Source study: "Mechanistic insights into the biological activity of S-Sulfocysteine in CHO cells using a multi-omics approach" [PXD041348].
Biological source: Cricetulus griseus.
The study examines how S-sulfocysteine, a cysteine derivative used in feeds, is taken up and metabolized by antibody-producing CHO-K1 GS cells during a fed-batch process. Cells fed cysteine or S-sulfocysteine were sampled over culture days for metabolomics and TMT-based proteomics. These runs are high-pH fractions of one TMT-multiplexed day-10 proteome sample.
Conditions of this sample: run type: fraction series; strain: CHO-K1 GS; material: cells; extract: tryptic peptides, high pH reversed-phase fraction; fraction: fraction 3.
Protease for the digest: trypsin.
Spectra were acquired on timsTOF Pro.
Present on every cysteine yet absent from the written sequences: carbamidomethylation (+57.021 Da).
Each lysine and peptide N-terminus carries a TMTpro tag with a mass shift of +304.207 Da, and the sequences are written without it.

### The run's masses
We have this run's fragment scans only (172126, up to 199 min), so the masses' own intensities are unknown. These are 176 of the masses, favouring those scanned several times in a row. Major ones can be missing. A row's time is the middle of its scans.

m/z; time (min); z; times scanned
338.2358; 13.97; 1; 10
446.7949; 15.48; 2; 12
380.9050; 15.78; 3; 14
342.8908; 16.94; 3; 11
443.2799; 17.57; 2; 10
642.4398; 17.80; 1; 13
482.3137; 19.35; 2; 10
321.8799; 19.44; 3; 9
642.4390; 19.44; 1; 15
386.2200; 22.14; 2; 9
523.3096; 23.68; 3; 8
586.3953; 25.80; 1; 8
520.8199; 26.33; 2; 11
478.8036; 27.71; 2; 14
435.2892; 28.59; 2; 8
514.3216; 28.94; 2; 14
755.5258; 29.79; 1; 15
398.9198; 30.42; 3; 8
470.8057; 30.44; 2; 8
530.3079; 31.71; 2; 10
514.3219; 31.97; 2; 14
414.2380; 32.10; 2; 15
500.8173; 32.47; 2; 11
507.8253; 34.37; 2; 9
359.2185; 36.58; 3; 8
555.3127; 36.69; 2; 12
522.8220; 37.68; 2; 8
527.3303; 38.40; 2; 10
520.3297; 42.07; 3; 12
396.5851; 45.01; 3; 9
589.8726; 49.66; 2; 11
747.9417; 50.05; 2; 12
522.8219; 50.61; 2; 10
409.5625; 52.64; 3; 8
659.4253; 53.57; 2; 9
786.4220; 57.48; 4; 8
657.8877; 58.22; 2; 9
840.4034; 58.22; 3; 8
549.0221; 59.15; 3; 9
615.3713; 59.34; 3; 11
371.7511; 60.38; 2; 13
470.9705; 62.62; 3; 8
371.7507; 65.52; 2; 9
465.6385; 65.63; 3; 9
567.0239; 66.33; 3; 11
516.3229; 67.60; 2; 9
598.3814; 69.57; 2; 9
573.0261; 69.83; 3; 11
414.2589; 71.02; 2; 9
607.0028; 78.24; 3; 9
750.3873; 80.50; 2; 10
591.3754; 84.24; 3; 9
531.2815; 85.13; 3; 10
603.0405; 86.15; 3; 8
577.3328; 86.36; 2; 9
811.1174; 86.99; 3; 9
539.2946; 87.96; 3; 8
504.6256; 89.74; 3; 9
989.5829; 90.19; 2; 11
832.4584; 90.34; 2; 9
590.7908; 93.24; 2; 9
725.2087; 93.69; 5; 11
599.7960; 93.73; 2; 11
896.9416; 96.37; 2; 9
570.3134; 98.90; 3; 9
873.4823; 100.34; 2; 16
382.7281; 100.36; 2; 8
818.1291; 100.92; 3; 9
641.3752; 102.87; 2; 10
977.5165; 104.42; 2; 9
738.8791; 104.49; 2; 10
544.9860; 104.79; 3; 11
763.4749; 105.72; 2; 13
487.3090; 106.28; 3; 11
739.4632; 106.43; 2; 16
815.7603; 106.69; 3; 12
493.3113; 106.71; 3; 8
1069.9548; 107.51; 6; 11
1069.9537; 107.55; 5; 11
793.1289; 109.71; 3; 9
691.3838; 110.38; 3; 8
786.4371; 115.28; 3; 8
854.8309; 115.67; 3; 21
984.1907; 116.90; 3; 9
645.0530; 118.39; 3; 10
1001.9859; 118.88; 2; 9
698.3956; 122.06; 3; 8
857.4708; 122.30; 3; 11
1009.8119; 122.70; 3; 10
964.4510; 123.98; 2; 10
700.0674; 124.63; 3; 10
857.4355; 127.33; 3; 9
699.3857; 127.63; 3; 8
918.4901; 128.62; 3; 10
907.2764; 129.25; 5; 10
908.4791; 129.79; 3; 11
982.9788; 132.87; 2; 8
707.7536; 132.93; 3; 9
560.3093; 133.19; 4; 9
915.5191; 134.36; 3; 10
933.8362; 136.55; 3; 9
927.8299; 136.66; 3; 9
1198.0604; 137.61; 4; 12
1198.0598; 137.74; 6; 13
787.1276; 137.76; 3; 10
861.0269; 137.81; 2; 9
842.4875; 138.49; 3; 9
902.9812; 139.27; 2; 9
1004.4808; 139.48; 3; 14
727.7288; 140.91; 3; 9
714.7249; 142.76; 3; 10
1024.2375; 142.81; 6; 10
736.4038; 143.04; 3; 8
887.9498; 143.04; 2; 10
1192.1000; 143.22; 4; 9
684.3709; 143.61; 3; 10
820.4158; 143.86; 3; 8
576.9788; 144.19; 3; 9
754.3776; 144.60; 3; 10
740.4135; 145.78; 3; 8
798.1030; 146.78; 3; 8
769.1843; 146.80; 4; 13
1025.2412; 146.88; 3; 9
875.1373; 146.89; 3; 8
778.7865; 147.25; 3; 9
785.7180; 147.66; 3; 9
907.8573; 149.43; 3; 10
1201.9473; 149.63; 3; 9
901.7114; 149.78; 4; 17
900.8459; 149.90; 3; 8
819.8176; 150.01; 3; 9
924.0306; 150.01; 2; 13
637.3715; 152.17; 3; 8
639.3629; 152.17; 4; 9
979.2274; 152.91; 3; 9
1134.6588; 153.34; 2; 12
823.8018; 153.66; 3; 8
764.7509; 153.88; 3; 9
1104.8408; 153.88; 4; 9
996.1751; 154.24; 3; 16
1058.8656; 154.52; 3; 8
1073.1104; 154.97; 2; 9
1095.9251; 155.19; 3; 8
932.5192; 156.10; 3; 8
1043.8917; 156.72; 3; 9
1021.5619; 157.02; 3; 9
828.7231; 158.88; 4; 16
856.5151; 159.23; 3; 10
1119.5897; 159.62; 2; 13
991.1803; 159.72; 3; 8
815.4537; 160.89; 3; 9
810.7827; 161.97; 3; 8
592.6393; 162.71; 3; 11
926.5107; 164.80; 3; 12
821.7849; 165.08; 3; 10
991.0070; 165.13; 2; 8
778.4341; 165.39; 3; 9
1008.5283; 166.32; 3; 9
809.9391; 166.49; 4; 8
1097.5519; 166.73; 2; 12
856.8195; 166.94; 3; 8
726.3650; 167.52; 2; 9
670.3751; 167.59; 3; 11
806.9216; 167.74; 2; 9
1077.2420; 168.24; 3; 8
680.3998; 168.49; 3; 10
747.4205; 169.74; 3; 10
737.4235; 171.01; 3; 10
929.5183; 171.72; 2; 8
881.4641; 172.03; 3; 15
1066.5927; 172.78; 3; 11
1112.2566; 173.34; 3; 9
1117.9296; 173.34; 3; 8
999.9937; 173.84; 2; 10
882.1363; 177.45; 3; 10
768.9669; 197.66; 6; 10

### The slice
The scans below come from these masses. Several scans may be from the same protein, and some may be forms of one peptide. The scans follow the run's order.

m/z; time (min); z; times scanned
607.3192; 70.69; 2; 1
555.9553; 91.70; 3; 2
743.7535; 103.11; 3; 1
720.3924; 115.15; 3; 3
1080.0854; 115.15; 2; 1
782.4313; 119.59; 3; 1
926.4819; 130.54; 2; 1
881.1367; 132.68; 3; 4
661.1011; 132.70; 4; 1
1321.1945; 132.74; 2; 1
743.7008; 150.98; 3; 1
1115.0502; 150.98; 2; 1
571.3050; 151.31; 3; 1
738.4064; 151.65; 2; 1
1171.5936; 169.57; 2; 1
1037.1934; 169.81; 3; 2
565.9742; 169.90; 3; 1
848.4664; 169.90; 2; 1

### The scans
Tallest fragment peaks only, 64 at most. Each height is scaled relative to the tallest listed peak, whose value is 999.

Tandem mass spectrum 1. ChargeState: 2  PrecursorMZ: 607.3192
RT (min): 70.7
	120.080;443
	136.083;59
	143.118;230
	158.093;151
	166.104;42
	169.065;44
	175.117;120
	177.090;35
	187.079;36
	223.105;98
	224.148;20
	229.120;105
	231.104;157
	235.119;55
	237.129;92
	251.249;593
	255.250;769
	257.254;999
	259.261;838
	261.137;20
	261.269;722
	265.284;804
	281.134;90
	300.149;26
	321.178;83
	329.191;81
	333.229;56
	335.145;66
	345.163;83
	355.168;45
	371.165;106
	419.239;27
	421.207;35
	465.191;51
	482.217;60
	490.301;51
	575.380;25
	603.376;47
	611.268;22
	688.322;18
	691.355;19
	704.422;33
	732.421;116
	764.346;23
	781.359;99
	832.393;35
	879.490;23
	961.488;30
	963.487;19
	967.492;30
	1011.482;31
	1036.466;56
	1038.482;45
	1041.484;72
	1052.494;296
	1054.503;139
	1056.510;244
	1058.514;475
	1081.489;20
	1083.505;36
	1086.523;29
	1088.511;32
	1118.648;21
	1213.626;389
Candidate sequences:
  QGLEFCR, probability 0.90
Ions assigned: imm F 120.080; prec 1213.626; y1-NH3 158.093; y1 175.117; b4 732.421; y6 781.359; y2 335.145; y3 482.217; y3-NH3 465.191; b2 490.301; b3 603.376; a4 704.422; a3 575.380; b5 879.490; y6-NH3 764.346; y4 611.268

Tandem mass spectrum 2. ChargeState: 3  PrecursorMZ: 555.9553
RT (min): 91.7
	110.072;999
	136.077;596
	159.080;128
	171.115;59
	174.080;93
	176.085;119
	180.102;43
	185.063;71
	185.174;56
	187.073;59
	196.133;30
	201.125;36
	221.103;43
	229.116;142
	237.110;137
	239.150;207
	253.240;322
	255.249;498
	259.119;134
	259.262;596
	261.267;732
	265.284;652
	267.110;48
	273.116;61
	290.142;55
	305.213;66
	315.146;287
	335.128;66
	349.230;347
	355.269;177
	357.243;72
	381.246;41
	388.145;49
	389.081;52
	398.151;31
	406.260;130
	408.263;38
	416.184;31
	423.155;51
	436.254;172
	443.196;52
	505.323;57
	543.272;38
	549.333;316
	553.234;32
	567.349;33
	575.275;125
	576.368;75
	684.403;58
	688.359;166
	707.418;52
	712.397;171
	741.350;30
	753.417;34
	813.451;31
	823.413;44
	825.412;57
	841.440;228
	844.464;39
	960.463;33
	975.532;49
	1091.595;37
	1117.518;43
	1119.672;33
Candidate sequences:
  MLYEHIVADDR, probability 0.99
Ions assigned: imm H 110.072; imm Y 136.077; b2 549.333; b4 841.440; b1 436.254; b3 712.397; y6 688.359; y5 575.275; whole tag 305.213; y2-NH3 273.116; a3 684.403; y7 825.412; y2 290.142; y3-NH3 388.145; b4-H2O 823.413; y9 1117.518; a1 408.263; b6 1091.595

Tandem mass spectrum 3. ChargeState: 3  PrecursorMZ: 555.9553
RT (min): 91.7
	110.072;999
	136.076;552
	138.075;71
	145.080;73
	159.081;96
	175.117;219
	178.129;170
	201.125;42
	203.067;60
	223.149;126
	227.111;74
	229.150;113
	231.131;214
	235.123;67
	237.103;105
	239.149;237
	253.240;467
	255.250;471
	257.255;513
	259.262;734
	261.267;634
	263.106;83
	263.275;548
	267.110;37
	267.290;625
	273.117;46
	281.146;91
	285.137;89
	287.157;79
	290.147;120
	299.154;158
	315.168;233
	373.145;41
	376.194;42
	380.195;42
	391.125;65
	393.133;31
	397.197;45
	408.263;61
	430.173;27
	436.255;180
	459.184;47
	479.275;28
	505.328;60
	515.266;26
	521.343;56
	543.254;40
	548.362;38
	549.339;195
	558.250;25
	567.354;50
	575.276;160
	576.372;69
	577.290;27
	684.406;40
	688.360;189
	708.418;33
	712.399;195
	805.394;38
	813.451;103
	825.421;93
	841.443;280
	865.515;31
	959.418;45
The same precursor as scan 2 and at about the same time. Recurring here: scan 2's b1, b2, b3, b4, y2, y5, y6 and y7.
Candidate sequences:
  MLYEHIVADDR, probability 0.99
Ions assigned: imm H 110.072; imm Y 136.076; b4 841.443; y1 175.117; b3 712.399; b2 549.339; y6 688.360; b1 436.255; y5 575.276; y2 290.147; a4 813.451; y7 825.421; a1 408.263; a2 521.343; y4-NH3 459.184; y2-NH3 273.117; internal-EHI 380.195; internal-LYEH 543.254; a3 684.406; internal-YEH 430.173; y5-NH3 558.250

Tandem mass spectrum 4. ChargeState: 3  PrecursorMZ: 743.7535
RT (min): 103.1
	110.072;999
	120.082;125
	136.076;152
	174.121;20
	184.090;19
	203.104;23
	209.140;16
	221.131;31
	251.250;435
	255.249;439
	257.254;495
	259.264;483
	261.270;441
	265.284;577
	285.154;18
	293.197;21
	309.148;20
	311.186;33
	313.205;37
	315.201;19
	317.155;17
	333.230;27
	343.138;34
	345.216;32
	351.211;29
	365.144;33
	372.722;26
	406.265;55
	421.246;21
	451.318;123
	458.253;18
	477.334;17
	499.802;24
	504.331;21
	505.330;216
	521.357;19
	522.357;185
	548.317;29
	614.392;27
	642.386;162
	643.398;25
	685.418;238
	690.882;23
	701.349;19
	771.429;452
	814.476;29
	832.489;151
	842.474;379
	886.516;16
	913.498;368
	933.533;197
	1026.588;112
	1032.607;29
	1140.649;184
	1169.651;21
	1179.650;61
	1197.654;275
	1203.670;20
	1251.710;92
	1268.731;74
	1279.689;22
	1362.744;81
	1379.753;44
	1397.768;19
Candidate sequences:
  TVHEAALNGVTFYAK, probability 0.99
Ions assigned: imm H 110.072; b4 771.429; b5 842.474; b6 913.498; b9 1197.654; y3 685.418; b2 505.330; y5 933.533; y2 522.357; b8 1140.649; b3 642.386; imm Y 136.076; y4 832.489; imm F 120.082; y1 451.318; b7 1026.588; b9-H2O 1179.650; b1 406.265; b11-H2O 1379.753; y4-H2O 814.476; y6 1032.607; a3 614.392; b11-NH3(2+) 690.882; b10-NH3 1279.689; a9 1169.651; y8 1203.670; b11 1397.768; internal-LNG 285.154; a2 477.334

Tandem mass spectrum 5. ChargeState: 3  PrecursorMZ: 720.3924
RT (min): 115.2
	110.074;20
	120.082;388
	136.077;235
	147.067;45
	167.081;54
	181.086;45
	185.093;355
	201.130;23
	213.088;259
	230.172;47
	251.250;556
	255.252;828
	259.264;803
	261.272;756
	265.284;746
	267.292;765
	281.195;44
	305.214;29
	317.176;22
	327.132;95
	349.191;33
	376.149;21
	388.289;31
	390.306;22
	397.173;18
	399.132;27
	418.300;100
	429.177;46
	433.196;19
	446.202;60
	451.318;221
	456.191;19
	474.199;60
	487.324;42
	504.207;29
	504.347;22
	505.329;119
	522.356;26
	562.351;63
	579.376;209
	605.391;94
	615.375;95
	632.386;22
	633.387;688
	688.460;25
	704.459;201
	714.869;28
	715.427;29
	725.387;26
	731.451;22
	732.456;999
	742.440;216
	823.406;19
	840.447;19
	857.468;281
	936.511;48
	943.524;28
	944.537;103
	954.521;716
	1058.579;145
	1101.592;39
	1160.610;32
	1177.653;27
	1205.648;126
Candidate sequences:
  LSQVPDNFPDYQK, probability 0.99
Ions assigned: b4 732.456; y5 954.521; b3 633.387; imm F 120.082; internal-PD-CO 185.093; y4 857.468; internal-PD 213.088; imm Y 136.077; y1 451.318; y3 742.440; y2 579.376; a4 704.459; b7 1058.579; b8 1205.648; b2 505.329; b6 944.537; b1 418.300; internal-PDN 327.132; b3-H2O 615.375; a3 605.391; y2-NH3 562.351; internal-PDNF 474.199; y5-H2O 936.511; b2-H2O 487.324; y6 1101.592; whole tag 305.214; internal-PDYQ 504.207; b4-NH3 715.427; a8 1177.653; a1 390.306; internal-PDY 376.149; y4-NH3 840.447

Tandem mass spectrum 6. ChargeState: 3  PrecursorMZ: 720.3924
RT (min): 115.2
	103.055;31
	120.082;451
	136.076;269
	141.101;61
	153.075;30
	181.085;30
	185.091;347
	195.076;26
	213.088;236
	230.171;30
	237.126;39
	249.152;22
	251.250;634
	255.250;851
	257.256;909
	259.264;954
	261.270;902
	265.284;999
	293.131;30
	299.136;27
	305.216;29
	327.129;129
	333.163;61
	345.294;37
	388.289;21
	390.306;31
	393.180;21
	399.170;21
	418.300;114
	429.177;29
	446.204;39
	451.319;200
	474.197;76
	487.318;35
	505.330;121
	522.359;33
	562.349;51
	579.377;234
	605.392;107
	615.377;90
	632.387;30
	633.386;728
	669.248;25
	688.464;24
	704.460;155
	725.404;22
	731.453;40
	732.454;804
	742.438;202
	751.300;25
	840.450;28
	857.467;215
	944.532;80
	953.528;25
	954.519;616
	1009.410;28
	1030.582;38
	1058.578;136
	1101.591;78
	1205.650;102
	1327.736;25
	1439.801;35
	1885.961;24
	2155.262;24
Same precursor as scan 5 and at about the same time. The peaks in common include that scan's b7, b8, y1, y2, y3, y4, y5 and y6.
Candidate sequences:
  LSQVPDNFPDYQK, probability 0.99
Ions assigned: b4 732.454; b3 633.386; y5 954.519; imm F 120.082; imm Y 136.076; y2 579.377; y4 857.467; y3 742.438; y1 451.319; a4 704.460; b7 1058.578; internal-PDN 327.129; b2 505.330; b1 418.300; a3 605.392; b8 1205.650; b3-H2O 615.377; b6 944.532; y6 1101.591; internal-PDNF 474.197; y2-NH3 562.349; a7 1030.582; b2-H2O 487.318; a1 390.306; whole tag 305.216; y4-NH3 840.450; y3-NH3 725.404

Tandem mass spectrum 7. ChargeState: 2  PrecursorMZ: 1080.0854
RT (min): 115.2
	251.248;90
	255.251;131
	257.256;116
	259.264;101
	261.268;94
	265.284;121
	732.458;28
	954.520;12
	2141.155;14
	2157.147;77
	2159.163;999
Candidate sequences:
  LSQVPDNFPDYQK, probability 0.60
Ions assigned: prec 2159.163; b4 732.458; y5 954.520

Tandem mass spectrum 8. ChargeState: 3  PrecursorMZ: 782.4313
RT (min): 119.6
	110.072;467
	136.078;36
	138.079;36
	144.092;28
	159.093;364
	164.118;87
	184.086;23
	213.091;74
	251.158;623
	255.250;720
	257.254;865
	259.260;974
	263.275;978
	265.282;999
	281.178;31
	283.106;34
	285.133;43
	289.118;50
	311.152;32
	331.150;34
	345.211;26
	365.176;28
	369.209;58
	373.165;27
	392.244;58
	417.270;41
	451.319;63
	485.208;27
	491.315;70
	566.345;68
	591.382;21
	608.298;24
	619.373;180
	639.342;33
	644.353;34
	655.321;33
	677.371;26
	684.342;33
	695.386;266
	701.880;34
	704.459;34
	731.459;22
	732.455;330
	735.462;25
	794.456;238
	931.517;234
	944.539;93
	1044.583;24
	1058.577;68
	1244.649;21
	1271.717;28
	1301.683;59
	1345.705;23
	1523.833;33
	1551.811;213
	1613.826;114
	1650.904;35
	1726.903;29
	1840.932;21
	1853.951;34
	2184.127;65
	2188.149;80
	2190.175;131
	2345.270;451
Candidate sequences:
  SVQLPDGGWGLHVEDK, probability 0.99
Ions assigned: imm H 110.072; prec 2345.270; imm W 159.093; b4 732.455; y3 695.386; y4 794.456; y5 931.517; b12 1551.811; b3 619.373; y12 1613.826; b6 944.539; b2 491.315; b8 1058.577; y2 566.345; y1 451.319; b10 1301.683; b1 392.244; b13 1650.904; y8(2+) 644.353; a4 704.459; a12 1523.833; y13 1726.903; y3-H2O 677.371; y6 1044.583; b9 1244.649; a3 591.382

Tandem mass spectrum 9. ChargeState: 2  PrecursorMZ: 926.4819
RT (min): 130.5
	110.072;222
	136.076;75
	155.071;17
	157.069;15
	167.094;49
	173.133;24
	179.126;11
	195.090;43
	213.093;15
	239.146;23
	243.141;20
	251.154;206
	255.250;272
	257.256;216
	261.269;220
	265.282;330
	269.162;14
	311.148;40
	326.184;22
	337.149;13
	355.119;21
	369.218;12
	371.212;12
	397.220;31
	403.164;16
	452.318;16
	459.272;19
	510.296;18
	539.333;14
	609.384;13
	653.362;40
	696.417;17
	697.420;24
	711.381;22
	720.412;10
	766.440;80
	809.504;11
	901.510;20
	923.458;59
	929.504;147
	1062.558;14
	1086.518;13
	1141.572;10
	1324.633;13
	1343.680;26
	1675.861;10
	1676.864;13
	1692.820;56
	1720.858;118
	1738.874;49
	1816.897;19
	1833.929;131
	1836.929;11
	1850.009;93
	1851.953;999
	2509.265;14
Candidate sequences:
  FSNLYPDNSLAGHL, probability 0.99
Ions assigned: prec 1851.953; imm H 110.072; b5 929.504; b13 1720.858; b4 766.440; imm Y 136.076; y9 923.458; b3 653.362; y4 397.220; y7 711.381; y3 326.184; a5 901.510; y5 510.296; y2 269.162; b9-H2O 1324.633; y10 1086.518; b7 1141.572

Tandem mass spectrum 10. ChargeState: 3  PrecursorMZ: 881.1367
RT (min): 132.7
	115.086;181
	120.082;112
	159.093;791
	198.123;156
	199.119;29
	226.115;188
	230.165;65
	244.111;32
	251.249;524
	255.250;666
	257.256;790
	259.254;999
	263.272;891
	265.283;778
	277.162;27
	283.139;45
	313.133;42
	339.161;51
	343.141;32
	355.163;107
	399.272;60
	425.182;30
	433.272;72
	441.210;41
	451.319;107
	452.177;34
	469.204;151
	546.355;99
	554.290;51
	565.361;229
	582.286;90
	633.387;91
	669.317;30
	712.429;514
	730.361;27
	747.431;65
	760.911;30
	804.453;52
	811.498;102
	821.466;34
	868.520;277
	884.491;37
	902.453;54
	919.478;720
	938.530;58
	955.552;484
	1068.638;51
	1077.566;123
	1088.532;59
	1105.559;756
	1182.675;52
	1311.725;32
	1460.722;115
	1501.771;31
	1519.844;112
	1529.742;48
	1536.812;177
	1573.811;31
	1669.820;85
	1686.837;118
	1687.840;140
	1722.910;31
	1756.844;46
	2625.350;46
Candidate sequences:
  QLSNGDWPQENISGVFNK, probability 0.99
Ions assigned: imm W 159.093; b7 1105.559; b6 919.478; y3 712.429; y6 955.552; y5 868.520; y2 565.361; internal-PQEN 469.204; b12+i 1687.840; a7 1077.566; b12 1686.837; imm F 120.082; y1 451.319; internal-PQE 355.163; y4 811.498; b2 546.355; b3 633.387; internal-PQENI 582.286; b12-NH3 1669.820; b1 433.272; b4 747.431; b7-NH3 1088.532; y6-NH3 938.530; b6-NH3 902.453; b5 804.453; y8 1182.675; y7 1068.638; b13-NH3 1756.844; y9 1311.725; y12 1722.910; internal-PQENIS 669.317

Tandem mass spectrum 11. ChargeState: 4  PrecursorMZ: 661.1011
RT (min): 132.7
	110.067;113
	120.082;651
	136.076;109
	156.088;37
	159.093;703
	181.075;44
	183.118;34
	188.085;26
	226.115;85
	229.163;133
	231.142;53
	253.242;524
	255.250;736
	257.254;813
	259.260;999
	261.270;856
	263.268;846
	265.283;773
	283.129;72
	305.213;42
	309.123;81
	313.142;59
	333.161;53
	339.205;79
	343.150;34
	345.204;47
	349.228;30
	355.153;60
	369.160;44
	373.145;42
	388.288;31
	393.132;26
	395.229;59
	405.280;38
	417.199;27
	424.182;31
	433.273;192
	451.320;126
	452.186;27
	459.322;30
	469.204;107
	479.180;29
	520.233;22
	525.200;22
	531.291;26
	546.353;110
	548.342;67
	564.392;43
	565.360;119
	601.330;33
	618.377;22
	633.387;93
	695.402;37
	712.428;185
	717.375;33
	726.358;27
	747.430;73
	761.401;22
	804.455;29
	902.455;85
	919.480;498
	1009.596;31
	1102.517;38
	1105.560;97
Same neutral mass as scan 10, at another charge and at about the same time. Shared peaks include scan 10's b3, b4, b5, b6, b7, y1, y2 and y3.
Candidate sequences:
  QLSNGDWPQENISGVFNK, probability 0.99
Ions assigned: imm W 159.093; imm F 120.082; b6 919.480; b1 433.273; y3 712.428; y1 451.320; y2 565.360; b2 546.353; internal-PQEN 469.204; b7 1105.560; b3 633.387; b6-NH3 902.455; b4 747.430; y2-NH3 548.342; whole tag 305.213; a1 405.280; y3-NH3 695.402; b5 804.455

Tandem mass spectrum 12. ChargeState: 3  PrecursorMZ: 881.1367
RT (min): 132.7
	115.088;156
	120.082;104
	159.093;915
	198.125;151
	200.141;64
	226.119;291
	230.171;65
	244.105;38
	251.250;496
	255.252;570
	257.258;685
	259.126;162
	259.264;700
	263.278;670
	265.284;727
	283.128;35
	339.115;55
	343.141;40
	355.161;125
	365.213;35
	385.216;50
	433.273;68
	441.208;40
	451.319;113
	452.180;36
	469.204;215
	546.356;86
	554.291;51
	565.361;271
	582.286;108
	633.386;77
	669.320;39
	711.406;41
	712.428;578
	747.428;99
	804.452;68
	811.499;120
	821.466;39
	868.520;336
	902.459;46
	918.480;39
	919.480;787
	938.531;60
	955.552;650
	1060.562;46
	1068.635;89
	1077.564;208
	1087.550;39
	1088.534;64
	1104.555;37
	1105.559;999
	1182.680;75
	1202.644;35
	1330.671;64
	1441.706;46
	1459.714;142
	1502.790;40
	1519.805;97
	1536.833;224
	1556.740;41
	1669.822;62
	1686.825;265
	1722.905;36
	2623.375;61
The same precursor as scan 10 and at about the same time. The peaks in common include scan 10's y2, y3, y4, y5, y6, y7, y8 and y12.
Candidate sequences:
  QLSNGDWPQENISGVFNK, probability 0.99
Ions assigned: b7 1105.559; imm W 159.093; b6 919.480; y6 955.552; y3 712.428; y5 868.520; internal-PQ 226.119; y2 565.361; b12 1686.825; y11 1536.833; internal-PQEN 469.204; a7 1077.564; internal-PQ-CO 198.125; b10 1459.714; internal-PQE 355.161; y4 811.499; y1 451.319; internal-PQENI 582.286; imm F 120.082; b4 747.428; y11-NH3 1519.805; y7 1068.635; b2 546.356; b3 633.386; y8 1182.680; b5 804.452; b1 433.273; b9 1330.671; b7-NH3 1088.534; b12-NH3 1669.822; y6-NH3 938.531; b6-NH3 902.459; b10-H2O 1441.706; b11-NH3 1556.740; b7-H2O 1087.550; internal-PQENIS 669.320; y12 1722.905

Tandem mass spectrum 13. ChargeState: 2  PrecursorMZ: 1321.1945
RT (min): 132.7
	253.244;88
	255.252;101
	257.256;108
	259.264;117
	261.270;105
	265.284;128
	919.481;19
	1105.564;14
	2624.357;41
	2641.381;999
Candidate sequences:
  QLSNGDWPQENISGVFNK, probability 0.60
Ions assigned: prec 2641.381; b6 919.481; b7 1105.564

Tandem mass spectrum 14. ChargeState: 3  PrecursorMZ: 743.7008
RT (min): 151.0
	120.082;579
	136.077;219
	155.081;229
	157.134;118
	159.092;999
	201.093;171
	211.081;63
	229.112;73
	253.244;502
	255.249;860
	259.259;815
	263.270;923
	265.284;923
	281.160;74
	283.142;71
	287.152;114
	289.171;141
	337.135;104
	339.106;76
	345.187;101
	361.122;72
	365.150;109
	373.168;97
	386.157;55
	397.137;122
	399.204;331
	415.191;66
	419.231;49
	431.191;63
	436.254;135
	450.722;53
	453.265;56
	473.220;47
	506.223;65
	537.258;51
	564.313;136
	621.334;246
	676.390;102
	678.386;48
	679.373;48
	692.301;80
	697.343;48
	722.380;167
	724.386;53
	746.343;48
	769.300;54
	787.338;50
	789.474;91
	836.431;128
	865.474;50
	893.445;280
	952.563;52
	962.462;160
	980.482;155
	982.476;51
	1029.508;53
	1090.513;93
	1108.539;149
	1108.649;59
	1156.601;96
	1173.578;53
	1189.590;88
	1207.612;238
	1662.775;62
Candidate sequences:
  MQGTNGSQVWDTAFAIQA, probability 0.99
Ions assigned: imm W 159.092; imm F 120.082; b6 893.445; b3 621.334; b9 1207.612; b4 722.380; b7-H2O 962.462; b7 980.482; b8 1108.539; b2 564.313; b1 436.254; b5 836.431; b8-H2O 1090.513; b9-H2O 1189.590; b13-H2O 1662.775

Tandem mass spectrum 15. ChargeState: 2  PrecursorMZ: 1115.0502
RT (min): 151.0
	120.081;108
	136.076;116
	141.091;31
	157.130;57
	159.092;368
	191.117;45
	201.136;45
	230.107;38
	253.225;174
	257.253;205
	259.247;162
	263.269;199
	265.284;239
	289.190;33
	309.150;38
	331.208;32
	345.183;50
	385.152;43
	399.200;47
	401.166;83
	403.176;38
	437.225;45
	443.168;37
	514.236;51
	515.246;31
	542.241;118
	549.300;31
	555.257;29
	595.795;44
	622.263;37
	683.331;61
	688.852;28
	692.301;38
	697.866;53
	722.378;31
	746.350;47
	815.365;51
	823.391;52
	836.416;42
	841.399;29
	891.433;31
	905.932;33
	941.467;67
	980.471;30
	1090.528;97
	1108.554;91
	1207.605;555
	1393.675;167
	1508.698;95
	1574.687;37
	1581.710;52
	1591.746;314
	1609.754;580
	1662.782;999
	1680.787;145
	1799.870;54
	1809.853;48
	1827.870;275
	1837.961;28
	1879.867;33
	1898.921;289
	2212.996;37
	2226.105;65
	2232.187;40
Same neutral mass as scan 14, in a different charge state and at about the same time. The peaks in common include that scan's b4, b5, b7 and b9.
Candidate sequences:
  MQGTNGSQVWDTAFAIQA, probability 0.99
Ions assigned: b13-H2O 1662.782; b12 1609.754; b9 1207.605; imm W 159.092; b12-H2O 1591.746; b15 1898.921; b14 1827.870; b10 1393.675; b13 1680.787; imm F 120.081; b8-H2O 1090.528; b11 1508.698; a14 1799.870; b14-H2O 1809.853; b5 836.416; b4 722.378; y5 549.300; b7 980.471

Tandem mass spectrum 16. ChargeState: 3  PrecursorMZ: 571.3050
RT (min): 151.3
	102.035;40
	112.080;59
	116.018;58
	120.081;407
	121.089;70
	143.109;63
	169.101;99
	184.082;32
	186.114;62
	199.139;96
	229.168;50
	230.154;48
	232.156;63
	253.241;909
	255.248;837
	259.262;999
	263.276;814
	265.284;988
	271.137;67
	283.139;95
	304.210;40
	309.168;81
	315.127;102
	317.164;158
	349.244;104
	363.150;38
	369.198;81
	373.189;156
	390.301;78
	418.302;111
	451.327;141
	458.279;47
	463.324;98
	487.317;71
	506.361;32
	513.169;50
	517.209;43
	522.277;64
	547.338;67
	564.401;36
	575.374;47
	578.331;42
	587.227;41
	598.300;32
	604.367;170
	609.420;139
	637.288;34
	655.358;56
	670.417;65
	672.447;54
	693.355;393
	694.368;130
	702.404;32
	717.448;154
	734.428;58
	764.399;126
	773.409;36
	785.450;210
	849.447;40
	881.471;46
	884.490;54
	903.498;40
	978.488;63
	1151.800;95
Candidate sequences:
  LCDAVDVLLSM[Oxidation]R, probability 0.90
Ions assigned: b3 693.355; y7-CH4SO 785.450; b4 764.399; b1 418.302; a1 390.301; y4 522.277; b6 978.488; y6 734.428; b2 578.331; y7 849.447

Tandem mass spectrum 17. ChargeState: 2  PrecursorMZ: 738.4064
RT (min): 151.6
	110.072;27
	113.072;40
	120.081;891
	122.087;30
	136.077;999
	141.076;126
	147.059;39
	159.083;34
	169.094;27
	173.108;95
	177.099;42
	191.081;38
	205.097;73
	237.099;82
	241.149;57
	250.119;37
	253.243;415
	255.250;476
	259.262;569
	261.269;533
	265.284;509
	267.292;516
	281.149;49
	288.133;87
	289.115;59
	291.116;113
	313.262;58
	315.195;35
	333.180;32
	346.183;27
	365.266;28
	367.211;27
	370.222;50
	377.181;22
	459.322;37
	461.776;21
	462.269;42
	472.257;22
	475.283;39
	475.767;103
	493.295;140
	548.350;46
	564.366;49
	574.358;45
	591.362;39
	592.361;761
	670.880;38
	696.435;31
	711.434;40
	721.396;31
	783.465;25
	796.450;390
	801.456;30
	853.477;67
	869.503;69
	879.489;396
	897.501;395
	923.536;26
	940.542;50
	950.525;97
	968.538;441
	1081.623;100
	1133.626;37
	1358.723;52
Candidate sequences:
  STVFGTALNYV, probability 0.99
Ions assigned: imm Y 136.077; imm F 120.081; b3 592.361; b7 968.538; b6-H2O 879.489; b6 897.501; b5 796.450; b2 493.295; b8 1081.623; b7-H2O 950.525; internal-FG 205.097; a6 869.503; b10 1358.723; a7 940.542; y2 281.149; a3 564.366; b3-H2O 574.358; b2-H2O 475.283; y3-H2O 377.181

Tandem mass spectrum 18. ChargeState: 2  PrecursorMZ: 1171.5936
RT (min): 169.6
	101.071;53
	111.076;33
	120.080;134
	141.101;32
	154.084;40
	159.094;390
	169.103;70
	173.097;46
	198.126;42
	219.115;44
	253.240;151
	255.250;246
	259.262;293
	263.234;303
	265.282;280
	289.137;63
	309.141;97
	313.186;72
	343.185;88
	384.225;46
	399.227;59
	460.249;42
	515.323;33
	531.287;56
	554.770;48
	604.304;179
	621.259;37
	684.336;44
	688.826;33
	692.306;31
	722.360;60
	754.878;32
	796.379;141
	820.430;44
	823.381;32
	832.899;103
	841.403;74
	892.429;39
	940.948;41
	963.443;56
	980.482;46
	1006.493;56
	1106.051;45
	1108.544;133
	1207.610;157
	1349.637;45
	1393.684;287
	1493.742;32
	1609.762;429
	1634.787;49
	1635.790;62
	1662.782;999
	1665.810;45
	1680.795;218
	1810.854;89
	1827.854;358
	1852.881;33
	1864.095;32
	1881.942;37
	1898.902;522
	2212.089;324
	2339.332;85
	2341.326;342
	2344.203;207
Against scan 15, the neutral mass is about 113.09 Da heavier. Recurring here: scan 15's b7, b9, b10, b12, b13, b14 and b15.
Candidate sequences:
  MQGTNGSQVWDTAFAIQAL, probability 0.90
Ions assigned: b13-H2O 1662.782; b15 1898.902; b12 1609.762; imm W 159.094; b14 1827.854; b10 1393.684; b13 1680.795; b3-NH3 604.304; b9 1207.610; imm F 120.080; b8 1108.544; b14-NH3 1810.854; y3-H2O 313.186; b7-NH3 963.443; imm Q 101.071; internal-AIQA 384.225; b7 980.482; internal-AF 219.115; y5 515.323

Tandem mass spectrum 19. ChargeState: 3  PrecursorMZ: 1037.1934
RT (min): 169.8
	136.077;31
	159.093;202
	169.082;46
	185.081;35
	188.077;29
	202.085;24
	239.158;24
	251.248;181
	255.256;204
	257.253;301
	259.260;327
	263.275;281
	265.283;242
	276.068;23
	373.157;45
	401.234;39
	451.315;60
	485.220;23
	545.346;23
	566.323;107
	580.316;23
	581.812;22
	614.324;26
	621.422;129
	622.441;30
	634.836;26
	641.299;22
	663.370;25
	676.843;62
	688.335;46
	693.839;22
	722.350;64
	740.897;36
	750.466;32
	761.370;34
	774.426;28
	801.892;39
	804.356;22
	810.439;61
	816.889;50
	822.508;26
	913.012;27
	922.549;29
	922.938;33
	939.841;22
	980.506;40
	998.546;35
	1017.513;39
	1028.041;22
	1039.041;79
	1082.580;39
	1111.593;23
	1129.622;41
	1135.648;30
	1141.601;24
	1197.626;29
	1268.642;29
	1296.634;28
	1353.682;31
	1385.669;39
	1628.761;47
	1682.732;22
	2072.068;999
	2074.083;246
Candidate sequences:
  GGFPFSTLDCGWIVADCTAEGLK, probability 0.99
Ions assigned: imm W 159.093; y3 621.422; b3 566.323; b5 810.439; y1 451.315; b7-H2O 980.506; y7 1082.580; y11(2+) 740.897; b7 998.546; y4 750.466; y9 1268.642; y8 1197.626; y6 922.549; y9(2+) 634.836; b4 663.370; b8 1111.593

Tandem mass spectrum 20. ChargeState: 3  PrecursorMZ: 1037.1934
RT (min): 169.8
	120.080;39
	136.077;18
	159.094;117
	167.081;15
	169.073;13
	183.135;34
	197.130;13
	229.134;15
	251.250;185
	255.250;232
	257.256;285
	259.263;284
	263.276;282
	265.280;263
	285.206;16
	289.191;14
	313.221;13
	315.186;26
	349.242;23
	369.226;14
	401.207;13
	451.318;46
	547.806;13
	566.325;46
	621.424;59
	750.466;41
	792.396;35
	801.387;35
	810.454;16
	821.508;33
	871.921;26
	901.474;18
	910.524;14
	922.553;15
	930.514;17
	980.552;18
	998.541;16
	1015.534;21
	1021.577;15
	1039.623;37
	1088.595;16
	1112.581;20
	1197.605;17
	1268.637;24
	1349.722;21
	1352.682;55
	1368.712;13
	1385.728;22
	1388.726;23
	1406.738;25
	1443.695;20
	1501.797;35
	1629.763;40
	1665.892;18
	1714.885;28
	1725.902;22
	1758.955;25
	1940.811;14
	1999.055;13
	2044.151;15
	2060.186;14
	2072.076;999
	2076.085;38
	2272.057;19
Same precursor as scan 19 and at about the same time. Shared peaks include scan 19's b5, b7, y1, y3, y4, y6, y8 and y9.
Candidate sequences:
  GGFPFSTLDCGWIVADCTAEGLK, probability 0.90
Ions assigned: imm W 159.094; y3 621.424; b3 566.325; y1 451.318; y4 750.466; b12 1629.763; imm F 120.080; y5 821.508; y9 1268.637; y10-H2O 1349.722; b11 1443.695; y8 1197.605; b7 998.541; b5 810.454; y6 922.553

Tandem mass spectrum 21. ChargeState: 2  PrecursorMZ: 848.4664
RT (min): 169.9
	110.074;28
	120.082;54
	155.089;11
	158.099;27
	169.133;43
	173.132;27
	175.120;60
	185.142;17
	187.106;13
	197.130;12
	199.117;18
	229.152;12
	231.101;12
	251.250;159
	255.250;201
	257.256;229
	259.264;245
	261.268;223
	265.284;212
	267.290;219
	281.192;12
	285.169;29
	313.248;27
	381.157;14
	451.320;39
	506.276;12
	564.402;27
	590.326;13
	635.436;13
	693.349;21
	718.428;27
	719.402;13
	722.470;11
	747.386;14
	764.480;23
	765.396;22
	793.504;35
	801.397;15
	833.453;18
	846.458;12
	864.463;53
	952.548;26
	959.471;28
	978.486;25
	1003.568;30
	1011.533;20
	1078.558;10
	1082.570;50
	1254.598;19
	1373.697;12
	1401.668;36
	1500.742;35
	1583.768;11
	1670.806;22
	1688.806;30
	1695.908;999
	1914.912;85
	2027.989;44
Compared with scan 16, the neutral mass is about 15.97 Da lighter. The peaks in common include scan 16's b3 and b6. Shifted by that mass: scan 16's y7 to 833.453.
Candidate sequences:
  LCDAVDVLLSMR, probability 0.90
Ions assigned: prec 1695.908; y1 175.120; y9 1003.568; y6 718.428; b6 978.486; b3 693.349; y7 833.453; y4 506.276
Likely also present: NDANPETHAFVTSPEIVTALAIAGTLK, charge 4, m/z 847.97; its peaks: y1 451.320; y2 564.402; y4 722.470; b9 1254.598; b10 1401.668; b11 1500.742; b15 1914.912; b16 2027.989

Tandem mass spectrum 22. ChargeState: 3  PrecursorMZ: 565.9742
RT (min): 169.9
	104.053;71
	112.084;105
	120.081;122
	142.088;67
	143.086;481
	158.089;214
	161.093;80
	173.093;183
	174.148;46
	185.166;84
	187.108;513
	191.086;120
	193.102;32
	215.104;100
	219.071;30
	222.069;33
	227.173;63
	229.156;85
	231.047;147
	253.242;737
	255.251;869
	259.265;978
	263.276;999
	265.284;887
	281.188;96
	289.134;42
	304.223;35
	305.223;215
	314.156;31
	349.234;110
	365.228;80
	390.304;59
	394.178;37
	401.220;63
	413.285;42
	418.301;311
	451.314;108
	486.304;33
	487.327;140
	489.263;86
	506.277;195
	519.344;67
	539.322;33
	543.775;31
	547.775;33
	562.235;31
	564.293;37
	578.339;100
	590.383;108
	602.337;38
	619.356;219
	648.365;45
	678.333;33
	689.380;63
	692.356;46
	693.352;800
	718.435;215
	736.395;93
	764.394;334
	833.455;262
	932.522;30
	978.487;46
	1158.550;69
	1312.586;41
Same neutral mass as scan 21, in a different charge state and at about the same time. Shared peaks include scan 21's b3, b6, y4, y6 and y7.
Candidate sequences:
  LCDAVDVLLSMR, probability 0.99
Ions assigned: b3 693.352; b4 764.394; b1 418.301; y7 833.455; y5 619.356; y6 718.435; y4 506.277; b2 578.339; a4 736.395; imm M 104.053; a1 390.304; b6 978.487; y2-NH3 289.134; y5-NH3 602.337; y8 932.522

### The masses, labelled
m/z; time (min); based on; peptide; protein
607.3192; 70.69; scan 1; QGLEFCR; Lss
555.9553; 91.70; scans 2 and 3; MLYEHIVADDR; Lss
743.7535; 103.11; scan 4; TVHEAALNGVTFYAK; Lss
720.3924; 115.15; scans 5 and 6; LSQVPDNFPDYQK; Lss
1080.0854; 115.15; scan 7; LSQVPDNFPDYQK (uncertain); Lss, if the peptide is right
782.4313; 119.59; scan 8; SVQLPDGGWGLHVEDK; Lss
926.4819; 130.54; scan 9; FSNLYPDNSLAGHL; Lss
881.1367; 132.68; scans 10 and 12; QLSNGDWPQENISGVFNK; Lss
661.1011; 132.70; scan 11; QLSNGDWPQENISGVFNK; Lss
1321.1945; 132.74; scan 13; QLSNGDWPQENISGVFNK (uncertain); Lss, if the peptide is right
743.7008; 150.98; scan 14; MQGTNGSQVWDTAFAIQA; Lss
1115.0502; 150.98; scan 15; MQGTNGSQVWDTAFAIQA; Lss
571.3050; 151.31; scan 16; LCDAVDVLLSM[Oxidation]R; Lss
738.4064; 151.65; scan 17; STVFGTALNYV; Lss
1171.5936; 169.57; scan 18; MQGTNGSQVWDTAFAIQAL; Lss
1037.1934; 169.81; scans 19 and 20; GGFPFSTLDCGWIVADCTAEGLK; Lss
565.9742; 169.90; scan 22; LCDAVDVLLSMR; Lss
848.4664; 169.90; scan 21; LCDAVDVLLSMR; Lss

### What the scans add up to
- Scans 1, 2, 3, 4, 5, 6, 8, 9, 10, 11, 12, 14, 15, 16, 17, 18, 19, 20, 21 and 22: 12 peptides of Terpene cyclase/mutase family member (Lss, G3H8Y0). These scans cover residues 74-88, 135-161, 320-330, 380-398, 422-434, 442-464, 485-496, 564-570, 683-700 and 721-734 of its 734 residues. Scans 7 and 13 may belong here too.